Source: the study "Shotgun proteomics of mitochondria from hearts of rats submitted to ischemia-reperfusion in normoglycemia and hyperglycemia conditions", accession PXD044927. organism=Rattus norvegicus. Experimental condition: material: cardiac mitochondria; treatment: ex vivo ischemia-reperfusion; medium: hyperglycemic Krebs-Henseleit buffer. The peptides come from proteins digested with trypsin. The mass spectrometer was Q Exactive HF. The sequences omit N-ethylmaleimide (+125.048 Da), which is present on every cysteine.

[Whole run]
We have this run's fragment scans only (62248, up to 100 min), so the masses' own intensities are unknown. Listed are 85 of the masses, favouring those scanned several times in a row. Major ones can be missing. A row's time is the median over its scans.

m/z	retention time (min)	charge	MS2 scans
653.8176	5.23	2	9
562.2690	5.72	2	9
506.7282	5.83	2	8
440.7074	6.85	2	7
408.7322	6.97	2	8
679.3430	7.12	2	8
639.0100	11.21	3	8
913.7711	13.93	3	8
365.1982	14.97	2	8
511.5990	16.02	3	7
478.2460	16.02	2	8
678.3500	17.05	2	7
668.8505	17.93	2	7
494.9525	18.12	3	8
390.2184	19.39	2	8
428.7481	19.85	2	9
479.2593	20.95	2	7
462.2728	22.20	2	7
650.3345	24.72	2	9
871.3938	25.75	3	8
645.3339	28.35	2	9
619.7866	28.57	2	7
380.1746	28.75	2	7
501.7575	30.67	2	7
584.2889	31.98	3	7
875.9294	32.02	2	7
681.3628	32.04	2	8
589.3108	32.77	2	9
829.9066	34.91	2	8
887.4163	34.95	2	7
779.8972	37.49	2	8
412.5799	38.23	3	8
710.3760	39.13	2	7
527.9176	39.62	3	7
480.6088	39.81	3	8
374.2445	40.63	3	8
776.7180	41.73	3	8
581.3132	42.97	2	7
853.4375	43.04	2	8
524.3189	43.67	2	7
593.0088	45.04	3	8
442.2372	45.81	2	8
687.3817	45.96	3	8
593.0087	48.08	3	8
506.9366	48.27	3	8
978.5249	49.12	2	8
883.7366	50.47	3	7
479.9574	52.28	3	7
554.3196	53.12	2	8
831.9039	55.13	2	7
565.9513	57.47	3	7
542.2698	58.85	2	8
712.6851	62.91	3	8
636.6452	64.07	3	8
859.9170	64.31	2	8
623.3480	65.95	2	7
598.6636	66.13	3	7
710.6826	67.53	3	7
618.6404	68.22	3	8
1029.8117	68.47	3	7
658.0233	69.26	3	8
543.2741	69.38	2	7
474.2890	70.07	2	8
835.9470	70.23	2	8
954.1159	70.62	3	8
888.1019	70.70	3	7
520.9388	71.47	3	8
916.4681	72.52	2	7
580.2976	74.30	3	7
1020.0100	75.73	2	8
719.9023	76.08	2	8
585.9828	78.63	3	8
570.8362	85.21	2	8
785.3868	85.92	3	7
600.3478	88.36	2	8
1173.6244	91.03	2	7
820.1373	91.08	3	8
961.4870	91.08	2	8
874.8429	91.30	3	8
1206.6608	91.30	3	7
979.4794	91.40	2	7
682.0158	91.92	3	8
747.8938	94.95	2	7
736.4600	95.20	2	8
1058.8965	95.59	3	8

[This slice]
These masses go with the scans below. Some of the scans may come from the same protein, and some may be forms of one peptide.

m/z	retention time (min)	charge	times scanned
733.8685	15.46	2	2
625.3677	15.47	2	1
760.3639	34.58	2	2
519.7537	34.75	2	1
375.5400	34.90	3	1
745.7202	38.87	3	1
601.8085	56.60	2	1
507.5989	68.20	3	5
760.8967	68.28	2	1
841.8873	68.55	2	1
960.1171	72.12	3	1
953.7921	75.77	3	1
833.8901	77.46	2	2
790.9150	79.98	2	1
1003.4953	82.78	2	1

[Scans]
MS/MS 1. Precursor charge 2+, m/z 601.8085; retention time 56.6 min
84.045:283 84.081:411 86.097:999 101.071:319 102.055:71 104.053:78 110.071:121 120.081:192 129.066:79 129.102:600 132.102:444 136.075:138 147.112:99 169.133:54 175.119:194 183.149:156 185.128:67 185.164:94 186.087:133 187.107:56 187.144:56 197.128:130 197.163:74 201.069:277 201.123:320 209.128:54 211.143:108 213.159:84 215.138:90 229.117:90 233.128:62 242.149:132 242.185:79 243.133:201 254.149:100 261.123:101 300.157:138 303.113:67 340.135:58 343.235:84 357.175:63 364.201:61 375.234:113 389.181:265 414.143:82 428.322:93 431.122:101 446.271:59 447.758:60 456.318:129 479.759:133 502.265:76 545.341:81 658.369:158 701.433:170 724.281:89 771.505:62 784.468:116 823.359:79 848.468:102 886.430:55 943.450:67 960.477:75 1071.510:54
Matched peaks: y1 +L = 132.102; b2 +KI = 242.185; b3 +T = 343.235; b4 +I = 456.318; b6 +SD = 658.369; b7 +C = 886.430; b8 +G = 943.450; b9 +Q = 1071.510; y2-H2O = 242.149; y2-NH3 = 243.133; y3-NH3 = 300.157; a4 = 428.322; CGQ internal = 414.143; SDC internal = 431.122; immonium Q-NH3 = 84.045; immonium K-NH3 = 84.081; immonium L/I = 86.097; immonium Q = 101.071
Leading candidate: KITISDCGQL
Confidence: 99%
Lower-ranked matches: n/a
Protein: Peptidyl-prolyl cis-trans isomerase A (Ppia, P10111)

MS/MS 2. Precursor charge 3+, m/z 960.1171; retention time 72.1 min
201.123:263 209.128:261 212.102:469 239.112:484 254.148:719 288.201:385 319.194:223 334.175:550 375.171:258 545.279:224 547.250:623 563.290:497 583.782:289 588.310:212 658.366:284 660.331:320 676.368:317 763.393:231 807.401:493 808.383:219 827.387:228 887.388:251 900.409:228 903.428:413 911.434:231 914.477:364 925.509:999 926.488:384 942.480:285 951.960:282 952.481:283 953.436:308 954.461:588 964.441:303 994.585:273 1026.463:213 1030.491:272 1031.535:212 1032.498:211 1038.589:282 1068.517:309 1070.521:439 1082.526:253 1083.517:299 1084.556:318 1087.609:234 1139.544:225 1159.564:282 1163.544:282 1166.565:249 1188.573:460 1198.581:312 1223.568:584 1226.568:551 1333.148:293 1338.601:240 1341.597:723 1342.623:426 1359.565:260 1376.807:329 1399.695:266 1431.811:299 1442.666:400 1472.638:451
Matched peaks: y3 +TAK = 319.194; y4 +C = 547.250; y5 +I = 660.331; y6 +F = 807.401; y7 +F = 954.461; y8 +Q = 1082.526; y10 +GS = 1226.568; y11 +N(+0.98) = 1341.597; y12 +T = 1442.666; y14 2+ +PN = 827.387; b2 +HT = 239.112; b6 = 563.290; b7 +L = 676.368; b8 +S = 763.393; b12 = 1166.565; b12 2+ = 583.782; b13 +G = 1223.568; y2-NH3 = 201.123; b4-H2O = 375.171; b6-H2O = 545.279; b7-H2O = 658.366; b21-H2O 2+ = 1026.463; prec-H2O 3+ = 953.436; GPG internal = 212.102
Leading candidate: HTGPGILSM(+15.99)ANAGPNTN(+0.98)GSQFFICTAK as its M+2 isotope
Confidence: 90%
Lower-ranked matches: n/a
Protein: Peptidyl-prolyl cis-trans isomerase A (Ppia, P10111)

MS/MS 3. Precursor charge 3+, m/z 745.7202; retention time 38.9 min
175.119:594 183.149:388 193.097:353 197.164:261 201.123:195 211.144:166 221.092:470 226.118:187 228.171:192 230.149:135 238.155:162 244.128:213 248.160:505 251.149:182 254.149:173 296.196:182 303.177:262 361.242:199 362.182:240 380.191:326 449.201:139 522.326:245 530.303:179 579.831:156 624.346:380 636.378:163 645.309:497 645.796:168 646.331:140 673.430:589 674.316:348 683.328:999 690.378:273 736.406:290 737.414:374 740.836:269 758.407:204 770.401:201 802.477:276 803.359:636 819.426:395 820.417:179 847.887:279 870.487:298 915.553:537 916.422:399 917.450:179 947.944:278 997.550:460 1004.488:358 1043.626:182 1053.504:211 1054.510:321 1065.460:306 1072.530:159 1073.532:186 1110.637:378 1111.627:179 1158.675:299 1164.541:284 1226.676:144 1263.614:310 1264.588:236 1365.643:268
Matched peaks: y1 +R = 175.119; y2 +Q = 303.177; y5 +NQE = 674.316; y6 +E = 803.359; y8 +HI = 1053.504; y11 +PTN = 1365.643; y11 2+ = 683.328; y12 2+ +D = 740.836; y14 2+ +VD = 847.887; y16 2+ +SL = 947.944; y17 2+ +L = 1004.488; b2 +KV = 228.171; b8 = 870.487; b2-NH3 = 211.144; HIE-H2O internal = 362.182; HIE internal = 380.191
Leading candidate: KVLSLVDDPTNHIENQEQR
Confidence: 98%
Lower-ranked matches: n/a
Protein: Large ribosomal subunit protein mL37 (Mrpl37, Q6AXT0)
Probable co-eluting peptide: GYLDKLEPSKITK [z=2] - b2 = 221.092; y2 = 248.160; y3 = 361.242; b4 = 449.201; b6 = 690.378; b7 = 819.426; y8 = 915.553; y10 = 1158.675

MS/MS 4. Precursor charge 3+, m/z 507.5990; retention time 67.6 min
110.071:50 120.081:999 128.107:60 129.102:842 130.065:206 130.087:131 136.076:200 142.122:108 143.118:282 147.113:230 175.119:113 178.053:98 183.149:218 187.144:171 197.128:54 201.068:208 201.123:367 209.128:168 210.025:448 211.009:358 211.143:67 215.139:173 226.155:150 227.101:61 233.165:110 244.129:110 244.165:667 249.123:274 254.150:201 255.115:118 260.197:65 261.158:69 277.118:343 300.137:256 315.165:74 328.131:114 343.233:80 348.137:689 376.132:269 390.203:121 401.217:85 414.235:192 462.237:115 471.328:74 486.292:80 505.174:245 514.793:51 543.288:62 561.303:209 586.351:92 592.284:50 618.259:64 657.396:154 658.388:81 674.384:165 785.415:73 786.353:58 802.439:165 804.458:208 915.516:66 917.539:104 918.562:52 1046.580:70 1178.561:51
Matched peaks: y1 +K = 147.113; y2 +P = 244.165; y3 +V = 343.233; y4 +K = 471.328; y5 +D = 586.351; y6 +A = 657.396; y7 +F = 804.458; y8 +L = 917.539; y9 +E = 1046.580; b2 +VC = 328.131; b9 = 1178.561; y1-H2O = 129.102; y1-NH3 = 130.087; y2-H2O = 226.155; y9-H2O 2+ = 514.793; a2 = 300.137; ADK internal = 315.165; FEL internal = 390.203; ADKV internal = 414.235; CFE internal = 505.174; CFEL internal = 618.259; immonium F = 120.081
Leading candidate: VCFELFADKVPK
Confidence: 99%
Lower-ranked matches: n/a
Protein: Peptidyl-prolyl cis-trans isomerase A (Ppia, P10111)

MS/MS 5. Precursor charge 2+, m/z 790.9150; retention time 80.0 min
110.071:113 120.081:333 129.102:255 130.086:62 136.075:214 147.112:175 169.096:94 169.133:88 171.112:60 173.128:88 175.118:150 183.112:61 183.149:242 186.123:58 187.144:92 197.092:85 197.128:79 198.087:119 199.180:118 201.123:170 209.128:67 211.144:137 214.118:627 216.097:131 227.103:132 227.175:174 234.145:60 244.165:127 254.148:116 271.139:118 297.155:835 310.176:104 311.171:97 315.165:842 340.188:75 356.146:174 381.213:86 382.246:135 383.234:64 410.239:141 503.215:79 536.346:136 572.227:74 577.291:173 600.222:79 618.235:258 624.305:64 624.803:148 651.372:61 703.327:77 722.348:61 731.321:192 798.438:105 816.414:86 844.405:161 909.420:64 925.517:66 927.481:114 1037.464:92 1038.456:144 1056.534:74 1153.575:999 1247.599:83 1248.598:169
Matched peaks: y1 +K = 147.112; y2 +Y = 310.176; y4 +LL = 536.346; y5 +D = 651.372; y6 +F = 798.438; y7 +E = 927.481; y9 +PE = 1153.575; y9 2+ = 577.291; b2 +VN = 214.118; b3 +T = 315.165; y1-H2O = 129.102; y1-NH3 = 130.086; b2-NH3 = 197.092; b3-H2O = 297.155; b4-H2O = 410.239; a2 = 186.123; LP-CO internal = 183.149; NT-H2O internal = 198.087; LL-CO internal = 199.180; LP internal = 211.144; NT internal = 216.097; PE internal = 227.103; LL internal = 227.175; LPE internal = 340.188; PEE internal = 356.146; PEEF internal = 503.215; PEEFD internal = 618.235; PEEFDL internal = 731.321; immonium F = 120.081; immonium Y = 136.075
Leading candidate: VNTLPEEFDLLYK
Confidence: 99%
Lower-ranked matches: n/a
Protein: Popeye domain containing 2 (Popdc2, A0A8I6GG90)

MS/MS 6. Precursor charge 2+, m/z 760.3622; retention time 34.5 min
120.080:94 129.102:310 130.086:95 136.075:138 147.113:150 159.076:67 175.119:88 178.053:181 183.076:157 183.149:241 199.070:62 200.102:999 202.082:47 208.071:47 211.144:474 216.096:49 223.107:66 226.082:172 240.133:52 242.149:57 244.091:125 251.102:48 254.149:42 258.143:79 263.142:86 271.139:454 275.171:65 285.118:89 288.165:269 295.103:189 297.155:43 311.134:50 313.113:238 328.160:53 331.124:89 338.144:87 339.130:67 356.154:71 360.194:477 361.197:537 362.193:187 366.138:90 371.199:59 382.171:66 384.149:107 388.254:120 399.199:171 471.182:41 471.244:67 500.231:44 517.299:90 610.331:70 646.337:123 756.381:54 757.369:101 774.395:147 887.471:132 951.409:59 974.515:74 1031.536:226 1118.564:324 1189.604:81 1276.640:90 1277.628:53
Matched peaks: y1 +K = 147.113; y2 +Q = 275.171; y3 +L = 388.254; y4 +E = 517.299; y5 +E = 646.337; y6 +Q = 774.395; y7 +I = 887.471; y8 +S = 974.515; y9 +G = 1031.536; y10 +S = 1118.564; y11 +A = 1189.604; y12 +S = 1276.640; b2 +EN = 244.091; b3 +S = 331.124; y1-H2O = 129.102; y1-NH3 = 130.086; y2-NH3 = 258.143; y6-H2O = 756.381; y6-NH3 = 757.369; b2-H2O = 226.082; b3-H2O = 313.113; b4-H2O = 384.149; b5-H2O = 471.182; a2 = 216.096; IQEE internal = 500.231
Leading candidate: ENSASGSIQEELQK
Confidence: 99%
Lower-ranked matches: n/a
Protein: Inactive ADP-ribosyltransferase ARH2 (Adprhl1, Q5XIB3)

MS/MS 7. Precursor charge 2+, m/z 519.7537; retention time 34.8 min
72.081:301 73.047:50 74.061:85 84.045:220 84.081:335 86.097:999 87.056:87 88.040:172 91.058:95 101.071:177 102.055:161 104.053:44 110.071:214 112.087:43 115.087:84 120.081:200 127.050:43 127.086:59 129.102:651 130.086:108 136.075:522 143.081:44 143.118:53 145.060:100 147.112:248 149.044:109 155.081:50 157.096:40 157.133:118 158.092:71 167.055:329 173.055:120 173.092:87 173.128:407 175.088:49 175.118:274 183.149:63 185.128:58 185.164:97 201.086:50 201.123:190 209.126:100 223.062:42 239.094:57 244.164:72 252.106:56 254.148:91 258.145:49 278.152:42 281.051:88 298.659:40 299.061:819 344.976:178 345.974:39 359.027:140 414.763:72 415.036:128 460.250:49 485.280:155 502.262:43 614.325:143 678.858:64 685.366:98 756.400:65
Matched peaks: no assignments
Leading candidate: unassigned

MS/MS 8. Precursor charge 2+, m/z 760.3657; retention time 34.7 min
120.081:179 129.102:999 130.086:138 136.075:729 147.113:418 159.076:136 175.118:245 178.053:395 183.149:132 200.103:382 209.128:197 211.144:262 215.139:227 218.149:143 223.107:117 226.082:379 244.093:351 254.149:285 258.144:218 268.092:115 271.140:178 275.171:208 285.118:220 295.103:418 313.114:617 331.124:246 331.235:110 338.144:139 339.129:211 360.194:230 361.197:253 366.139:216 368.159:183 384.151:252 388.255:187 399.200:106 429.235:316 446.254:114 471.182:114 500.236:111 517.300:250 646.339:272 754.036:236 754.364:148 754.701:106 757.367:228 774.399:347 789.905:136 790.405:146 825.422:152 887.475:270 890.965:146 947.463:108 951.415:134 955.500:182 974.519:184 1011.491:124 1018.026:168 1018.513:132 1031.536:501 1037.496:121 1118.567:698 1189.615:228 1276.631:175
The same precursor as scan 6 and at about the same time. Recurring here: scan 6's y5, y6, y7, y8, y9, y10, y11 and y12.
Matched peaks: y1 +K = 147.113; y2 +Q = 275.171; y3 +L = 388.255; y4 +E = 517.300; y5 +E = 646.339; y6 +Q = 774.399; y7 +I = 887.475; y8 +S = 974.519; y9 +G = 1031.536; y10 +S = 1118.567; y11 +A = 1189.615; y12 +S = 1276.631; b2 +EN = 244.093; b3 +S = 331.124; y1-H2O = 129.102; y1-NH3 = 130.086; y2-NH3 = 258.144; y6-NH3 = 757.367; b2-H2O = 226.082; b3-H2O = 313.114; b4-H2O = 384.151; b5-H2O = 471.182; SA internal = 159.076; IQEE internal = 500.236
Leading candidate: ENSASGSIQEELQK
Confidence: 99%
Lower-ranked matches: n/a
Protein: Inactive ADP-ribosyltransferase ARH2 (Adprhl1, Q5XIB3)

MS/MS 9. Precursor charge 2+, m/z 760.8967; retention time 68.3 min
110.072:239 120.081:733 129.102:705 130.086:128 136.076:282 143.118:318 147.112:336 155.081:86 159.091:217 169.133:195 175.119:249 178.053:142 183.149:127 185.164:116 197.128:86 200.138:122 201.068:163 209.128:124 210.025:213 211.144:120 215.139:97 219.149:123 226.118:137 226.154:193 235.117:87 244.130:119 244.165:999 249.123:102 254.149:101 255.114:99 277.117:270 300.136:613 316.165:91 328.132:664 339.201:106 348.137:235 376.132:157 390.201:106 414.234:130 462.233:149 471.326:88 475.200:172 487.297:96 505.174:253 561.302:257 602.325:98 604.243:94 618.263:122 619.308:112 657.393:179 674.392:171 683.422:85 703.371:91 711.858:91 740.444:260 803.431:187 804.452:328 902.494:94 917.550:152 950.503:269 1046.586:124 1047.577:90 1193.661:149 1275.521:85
Same neutral mass as scan 4, at another charge. Recurring here: scan 4's b2, y1, y2, y4, y6, y8 and y9.
Matched peaks: y1 +K = 147.112; y2 +P = 244.165; y4 +KV = 471.326; y6 +AD = 657.393; y8 +LF = 917.550; y9 +E = 1046.586; y10 +F = 1193.661; b2 +VC = 328.132; b3 +F = 475.200; b4 +E = 604.243; y1-H2O = 129.102; y1-NH3 = 130.086; y2-H2O = 226.154; a2 = 300.136; FEL internal = 390.201; ADKV internal = 414.234; FADK internal = 462.233; CFE internal = 505.174; immonium F = 120.081
Leading candidate: VCFELFADKVPK
Confidence: 99%
Lower-ranked matches: n/a
Protein: Peptidyl-prolyl cis-trans isomerase A (Ppia, P10111)

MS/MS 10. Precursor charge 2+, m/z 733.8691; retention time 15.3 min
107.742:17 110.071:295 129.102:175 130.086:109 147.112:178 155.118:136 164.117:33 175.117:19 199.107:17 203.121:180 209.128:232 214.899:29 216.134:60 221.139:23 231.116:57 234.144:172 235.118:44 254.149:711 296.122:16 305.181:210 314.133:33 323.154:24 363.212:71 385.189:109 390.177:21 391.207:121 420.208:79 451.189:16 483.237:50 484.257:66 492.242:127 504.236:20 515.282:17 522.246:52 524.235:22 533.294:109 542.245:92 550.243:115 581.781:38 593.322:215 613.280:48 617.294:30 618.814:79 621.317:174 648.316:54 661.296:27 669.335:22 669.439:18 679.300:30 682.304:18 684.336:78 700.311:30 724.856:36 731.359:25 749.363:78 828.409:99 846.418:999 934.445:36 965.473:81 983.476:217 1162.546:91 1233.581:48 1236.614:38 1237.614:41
Matched peaks: no assignments
Leading candidate: none found

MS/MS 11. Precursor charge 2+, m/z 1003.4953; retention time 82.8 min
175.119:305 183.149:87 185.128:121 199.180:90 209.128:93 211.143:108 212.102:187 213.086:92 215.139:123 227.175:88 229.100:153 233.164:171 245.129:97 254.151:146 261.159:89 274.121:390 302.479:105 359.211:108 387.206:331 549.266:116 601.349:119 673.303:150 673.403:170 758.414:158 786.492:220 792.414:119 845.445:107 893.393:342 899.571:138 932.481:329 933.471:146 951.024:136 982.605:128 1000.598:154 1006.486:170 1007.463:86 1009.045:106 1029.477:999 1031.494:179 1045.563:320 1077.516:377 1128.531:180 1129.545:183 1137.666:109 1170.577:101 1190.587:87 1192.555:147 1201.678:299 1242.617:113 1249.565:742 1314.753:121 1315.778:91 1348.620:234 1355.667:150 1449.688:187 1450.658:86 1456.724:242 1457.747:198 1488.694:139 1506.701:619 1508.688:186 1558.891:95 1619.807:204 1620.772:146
Matched peaks: y1 +R = 175.119; y5 = 673.303; y7 +GY = 893.393; y8 +L = 1006.486; y9 +A = 1077.516; y10 +D = 1192.555; y11 +G = 1249.565; y12 +V = 1348.620; y13 +T = 1449.688; y14 +G = 1506.701; y15 +L = 1619.807; b3 +AAM = 274.121; b4 +L = 387.206; y14-H2O = 1488.694; a4 = 359.211
Leading candidate: AAMLLGTVGDALGYGNVCR
Confidence: 99%
Lower-ranked matches: n/a
Protein: Inactive ADP-ribosyltransferase ARH2 (Adprhl1, Q5XIB3)

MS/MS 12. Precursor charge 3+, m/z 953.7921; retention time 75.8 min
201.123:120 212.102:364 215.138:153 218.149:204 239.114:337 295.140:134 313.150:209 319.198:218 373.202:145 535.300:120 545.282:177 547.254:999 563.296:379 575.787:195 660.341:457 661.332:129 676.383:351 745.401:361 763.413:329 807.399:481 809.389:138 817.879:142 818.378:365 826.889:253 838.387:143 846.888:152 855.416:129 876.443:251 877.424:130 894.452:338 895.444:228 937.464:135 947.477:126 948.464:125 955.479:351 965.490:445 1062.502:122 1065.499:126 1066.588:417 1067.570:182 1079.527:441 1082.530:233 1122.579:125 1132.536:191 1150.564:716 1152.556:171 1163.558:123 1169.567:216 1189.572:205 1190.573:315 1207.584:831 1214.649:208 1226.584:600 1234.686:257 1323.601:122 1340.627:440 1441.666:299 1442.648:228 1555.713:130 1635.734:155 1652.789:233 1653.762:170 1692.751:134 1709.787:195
Matched peaks: y2 +AK = 218.149; y3 +T = 319.198; y4 +C = 547.254; y5 +I = 660.341; y6 +F = 807.399; y8 +QF = 1082.530; y9 +S = 1169.567; y10 +G = 1226.584; y11 +N = 1340.627; y12 +T = 1441.666; y13 +N = 1555.713; y14 +P = 1652.789; y14 2+ = 826.889; y15 +G = 1709.787; y15 2+ = 855.416; b2 +HT = 239.114; b6 = 563.296; b7 +L = 676.383; b8 +S = 763.413; b9 +M = 894.452; b10 +A = 965.490; b11 +N = 1079.527; b12 +A = 1150.564; b12 2+ = 575.787; b13 +G = 1207.584; y2-NH3 = 201.123; y7-NH3 = 937.464; y8-NH3 = 1065.499; y9-NH3 = 1152.556; y11-NH3 = 1323.601; y14-NH3 = 1635.734; y14-H2O 2+ = 817.879; y14-NH3 2+ = 818.378; y15-NH3 = 1692.751; y15-NH3 2+ = 846.888; b6-H2O = 545.282; b8-H2O = 745.401; b8-H2O 2+ = 373.202; b9-H2O = 876.443; b10-H2O = 947.477; b11-NH3 = 1062.502; b12-H2O = 1132.536; b13-H2O = 1189.572; b13-NH3 = 1190.573; a6 = 535.300; PN internal = 212.102; PNT-H2O internal = 295.140; PNT internal = 313.150
Leading candidate: HTGPGILSMANAGPNTNGSQFFICTAK
Confidence: 99%
Lower-ranked matches: n/a
Protein: Peptidyl-prolyl cis-trans isomerase A (Ppia, P10111)

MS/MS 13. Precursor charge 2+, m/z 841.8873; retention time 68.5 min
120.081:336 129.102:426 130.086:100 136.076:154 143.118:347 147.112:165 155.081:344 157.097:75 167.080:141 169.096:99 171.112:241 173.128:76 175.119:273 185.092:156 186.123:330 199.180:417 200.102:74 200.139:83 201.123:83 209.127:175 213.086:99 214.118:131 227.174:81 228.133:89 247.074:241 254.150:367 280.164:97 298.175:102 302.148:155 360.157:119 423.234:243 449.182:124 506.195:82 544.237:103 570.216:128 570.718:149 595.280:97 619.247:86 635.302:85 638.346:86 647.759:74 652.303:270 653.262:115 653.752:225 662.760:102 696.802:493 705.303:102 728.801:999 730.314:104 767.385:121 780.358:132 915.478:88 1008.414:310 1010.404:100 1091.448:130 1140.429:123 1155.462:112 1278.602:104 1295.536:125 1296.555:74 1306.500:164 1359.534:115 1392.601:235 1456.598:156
Matched peaks: y1 +R = 175.119; y3 +FT = 423.234; y5 +GD = 595.280; y6 +G = 652.303; y7 +Q = 780.358; y8 +C = 1008.414; y9 +M(+15.99) = 1155.462; y11 +GF = 1359.534; y12 +P = 1456.598; y12 2+ = 728.801; b2 +II = 227.174; y9-CH4SO = 1091.448; y11-CH4SO = 1295.536; y12-CH4SO = 1392.601; y12-CH4SO 2+ = 696.802; a2 = 199.180; PGF internal = 302.148; PGFM(+15.99) internal = 449.182; immonium F = 120.081
Leading candidate: IIPGFM(+15.99)CQGGDFTR
Confidence: 99%
Lower-ranked matches: n/a
Protein: Peptidyl-prolyl cis-trans isomerase A (Ppia, P10111)

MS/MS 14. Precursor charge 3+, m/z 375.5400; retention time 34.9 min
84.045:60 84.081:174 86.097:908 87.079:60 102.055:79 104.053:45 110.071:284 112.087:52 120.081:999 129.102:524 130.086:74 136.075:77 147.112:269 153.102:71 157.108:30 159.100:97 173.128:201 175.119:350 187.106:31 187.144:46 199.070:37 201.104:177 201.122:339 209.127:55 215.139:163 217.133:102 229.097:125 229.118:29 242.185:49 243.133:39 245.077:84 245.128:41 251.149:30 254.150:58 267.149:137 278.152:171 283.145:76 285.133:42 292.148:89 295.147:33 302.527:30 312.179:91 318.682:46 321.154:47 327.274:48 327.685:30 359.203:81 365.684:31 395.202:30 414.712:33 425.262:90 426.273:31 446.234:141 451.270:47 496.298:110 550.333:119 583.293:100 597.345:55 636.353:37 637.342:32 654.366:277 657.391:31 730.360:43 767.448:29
Matched peaks: y1 +R = 175.119; y2 +H = 312.179; y3 +L = 425.262; y4 +A = 496.298; y5 +T = 597.345; y6 +G = 654.366; y6 2+ = 327.685; y7 +L = 767.448; b2 +LE = 243.133; y1-H2O = 157.108; y2-NH3 = 295.147; y6-H2O = 636.353; y6-NH3 = 637.342; y6-H2O 2+ = 318.682; a2 = 215.139; immonium E-H2O = 84.045; immonium L/I = 86.097; immonium E = 102.055; immonium H = 110.071; immonium R-NH3 = 112.087
Leading candidate: LEDLGTALHR
Confidence: 99%
Lower-ranked matches: n/a
Protein: Inactive ADP-ribosyltransferase ARH2 (Adprhl1, Q5XIB3)

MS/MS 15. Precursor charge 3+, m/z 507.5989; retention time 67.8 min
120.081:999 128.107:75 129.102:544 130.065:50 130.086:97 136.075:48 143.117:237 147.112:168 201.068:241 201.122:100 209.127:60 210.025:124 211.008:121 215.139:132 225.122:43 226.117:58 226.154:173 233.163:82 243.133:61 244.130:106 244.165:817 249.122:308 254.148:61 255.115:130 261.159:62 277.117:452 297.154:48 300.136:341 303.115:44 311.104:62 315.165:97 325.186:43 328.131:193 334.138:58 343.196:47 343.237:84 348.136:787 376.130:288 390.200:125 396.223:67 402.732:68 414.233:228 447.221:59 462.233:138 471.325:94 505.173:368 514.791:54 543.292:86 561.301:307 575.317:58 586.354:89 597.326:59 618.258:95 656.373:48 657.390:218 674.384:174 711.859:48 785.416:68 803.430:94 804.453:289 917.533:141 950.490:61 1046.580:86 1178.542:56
The same precursor as scan 4 and at about the same time. Recurring here: scan 4's y2, y3, y4, y5, y6, y7, y8 and y9.
Matched peaks: y1 +K = 147.112; y2 +P = 244.165; y3 +V = 343.237; y4 +K = 471.325; y5 +D = 586.354; y6 +A = 657.390; y7 +F = 804.453; y7 2+ = 402.732; y8 +L = 917.533; y9 +E = 1046.580; y10 2+ +F = 597.326; b2 +VC = 328.131; b9 = 1178.542; y1-H2O = 129.102; y1-NH3 = 130.086; y2-H2O = 226.154; y9-H2O 2+ = 514.791; a2 = 300.136; ADK internal = 315.165; FAD internal = 334.138; DKV internal = 343.196; FEL internal = 390.200; ADKV internal = 414.233; LFAD internal = 447.221; FADK internal = 462.233; CFE internal = 505.173; CFEL internal = 618.258; immonium F = 120.081
Leading candidate: VCFELFADKVPK
Confidence: 99%
Lower-ranked matches: n/a
Protein: Peptidyl-prolyl cis-trans isomerase A (Ppia, P10111)

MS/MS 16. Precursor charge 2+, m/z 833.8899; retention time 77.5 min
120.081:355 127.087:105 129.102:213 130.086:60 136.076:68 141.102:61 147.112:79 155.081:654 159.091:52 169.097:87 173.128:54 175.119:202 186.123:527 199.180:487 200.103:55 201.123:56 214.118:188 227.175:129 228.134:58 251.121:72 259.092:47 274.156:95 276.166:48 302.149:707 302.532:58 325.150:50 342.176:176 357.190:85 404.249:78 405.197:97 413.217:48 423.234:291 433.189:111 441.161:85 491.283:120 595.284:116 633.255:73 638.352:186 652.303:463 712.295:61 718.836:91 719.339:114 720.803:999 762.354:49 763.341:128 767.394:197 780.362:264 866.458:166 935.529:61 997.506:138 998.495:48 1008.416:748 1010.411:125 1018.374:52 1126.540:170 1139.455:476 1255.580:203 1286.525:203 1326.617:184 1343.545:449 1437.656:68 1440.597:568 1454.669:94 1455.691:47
Against scan 13, this peptide measures about 15.99 Da lighter. Recurring here: scan 13's b2, y1, y3, y5, y6, y7 and y8. Shifted by that mass, divided by the ion's charge: scan 13's y9 to 1139.455, y11 to 1343.545, y12 to 1440.597, y12 2+ to 720.803.
Matched peaks: y1 +R = 175.119; y2 +T = 276.166; y3 +F = 423.234; y5 +GD = 595.284; y6 +G = 652.303; y7 +Q = 780.362; y8 +C = 1008.416; y9 +M = 1139.455; y10 +F = 1286.525; y11 +G = 1343.545; y12 +P = 1440.597; y12 2+ = 720.803; b2 +II = 227.175; y7-H2O = 762.354; y7-NH3 = 763.341; y12-NH3 2+ = 712.295; a2 = 199.180; PG-CO internal = 127.087; PG internal = 155.081; PGF internal = 302.149; PGFM internal = 433.189; immonium F = 120.081
Leading candidate: IIPGFMCQGGDFTR
Confidence: 99%
Lower-ranked matches: n/a
Protein: Peptidyl-prolyl cis-trans isomerase A (Ppia, P10111)
Probable co-eluting peptide: NVQAEEMVEFSSGLK [z=2] - y1 = 147.112; b2 = 214.118; b3 = 342.176; y4 = 404.249; y5 = 491.283; y6 = 638.352; y7 = 767.394; y8 = 866.458; y9 = 997.506; y10 = 1126.540; y11 = 1255.580; y12 = 1326.617; y13 = 1454.669

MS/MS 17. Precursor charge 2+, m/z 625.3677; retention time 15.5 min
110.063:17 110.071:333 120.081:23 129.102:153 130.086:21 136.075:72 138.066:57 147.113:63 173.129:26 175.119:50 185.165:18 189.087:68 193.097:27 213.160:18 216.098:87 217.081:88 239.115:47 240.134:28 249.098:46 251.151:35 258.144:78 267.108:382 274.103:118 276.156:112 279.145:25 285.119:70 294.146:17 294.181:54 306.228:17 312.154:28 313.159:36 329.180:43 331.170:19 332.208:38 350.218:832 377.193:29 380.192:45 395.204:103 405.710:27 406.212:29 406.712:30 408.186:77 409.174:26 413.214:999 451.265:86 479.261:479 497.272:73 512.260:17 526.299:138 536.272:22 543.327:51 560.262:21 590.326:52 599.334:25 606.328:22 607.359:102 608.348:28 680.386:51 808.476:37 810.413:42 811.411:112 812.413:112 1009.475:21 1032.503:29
Matched peaks: y1 +R = 175.119; y5 = 543.327; y6 +H = 680.386; y7 +K = 808.476; b2 +SQ = 216.098; b3 +I = 329.180; y5-NH3 = 526.299; b3-NH3 = 312.154; immonium H = 110.071
Leading candidate: SQIIKHPSLAR
Confidence: 65%
Lower-ranked matches: n/a
Protein: Large ribosomal subunit protein mL37 (Mrpl37, Q6AXT0), if the peptide is right

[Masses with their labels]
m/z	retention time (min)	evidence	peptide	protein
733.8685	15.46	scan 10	not assigned	-
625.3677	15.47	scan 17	SQIIKHPSLAR (uncertain)	Mrpl37, if the peptide is right
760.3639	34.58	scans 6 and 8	ENSASGSIQEELQK	Adprhl1
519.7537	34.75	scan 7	not assigned	-
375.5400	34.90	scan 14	LEDLGTALHR	Adprhl1
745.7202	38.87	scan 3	KVLSLVDDPTNHIENQEQR	Mrpl37
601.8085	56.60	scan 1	KITISDCGQL	Ppia
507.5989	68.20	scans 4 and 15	VCFELFADKVPK	Ppia
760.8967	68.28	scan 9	VCFELFADKVPK	Ppia
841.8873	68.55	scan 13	IIPGFM(+15.99)CQGGDFTR	Ppia
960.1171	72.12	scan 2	HTGPGILSM(+15.99)ANAGPNTN(+0.98)GSQFFICTAK as its M+2 isotope	Ppia
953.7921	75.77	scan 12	HTGPGILSMANAGPNTNGSQFFICTAK	Ppia
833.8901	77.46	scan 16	IIPGFMCQGGDFTR	Ppia
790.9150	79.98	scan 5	VNTLPEEFDLLYK	Popdc2
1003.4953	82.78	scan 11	AAMLLGTVGDALGYGNVCR	Adprhl1

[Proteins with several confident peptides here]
- Scans 1, 2, 4, 9, 12, 13, 15 and 16: 4 peptides of Peptidyl-prolyl cis-trans isomerase A (Ppia, P10111). These scans cover residues 20-31, 56-69, 92-118 and 155-164 of its 164 residues.
- Scans 6, 8, 11 and 14: 3 peptides of Inactive ADP-ribosyltransferase ARH2 (Adprhl1, Q5XIB3). These scans cover residues 6-38 and 338-347 of its 353 residues.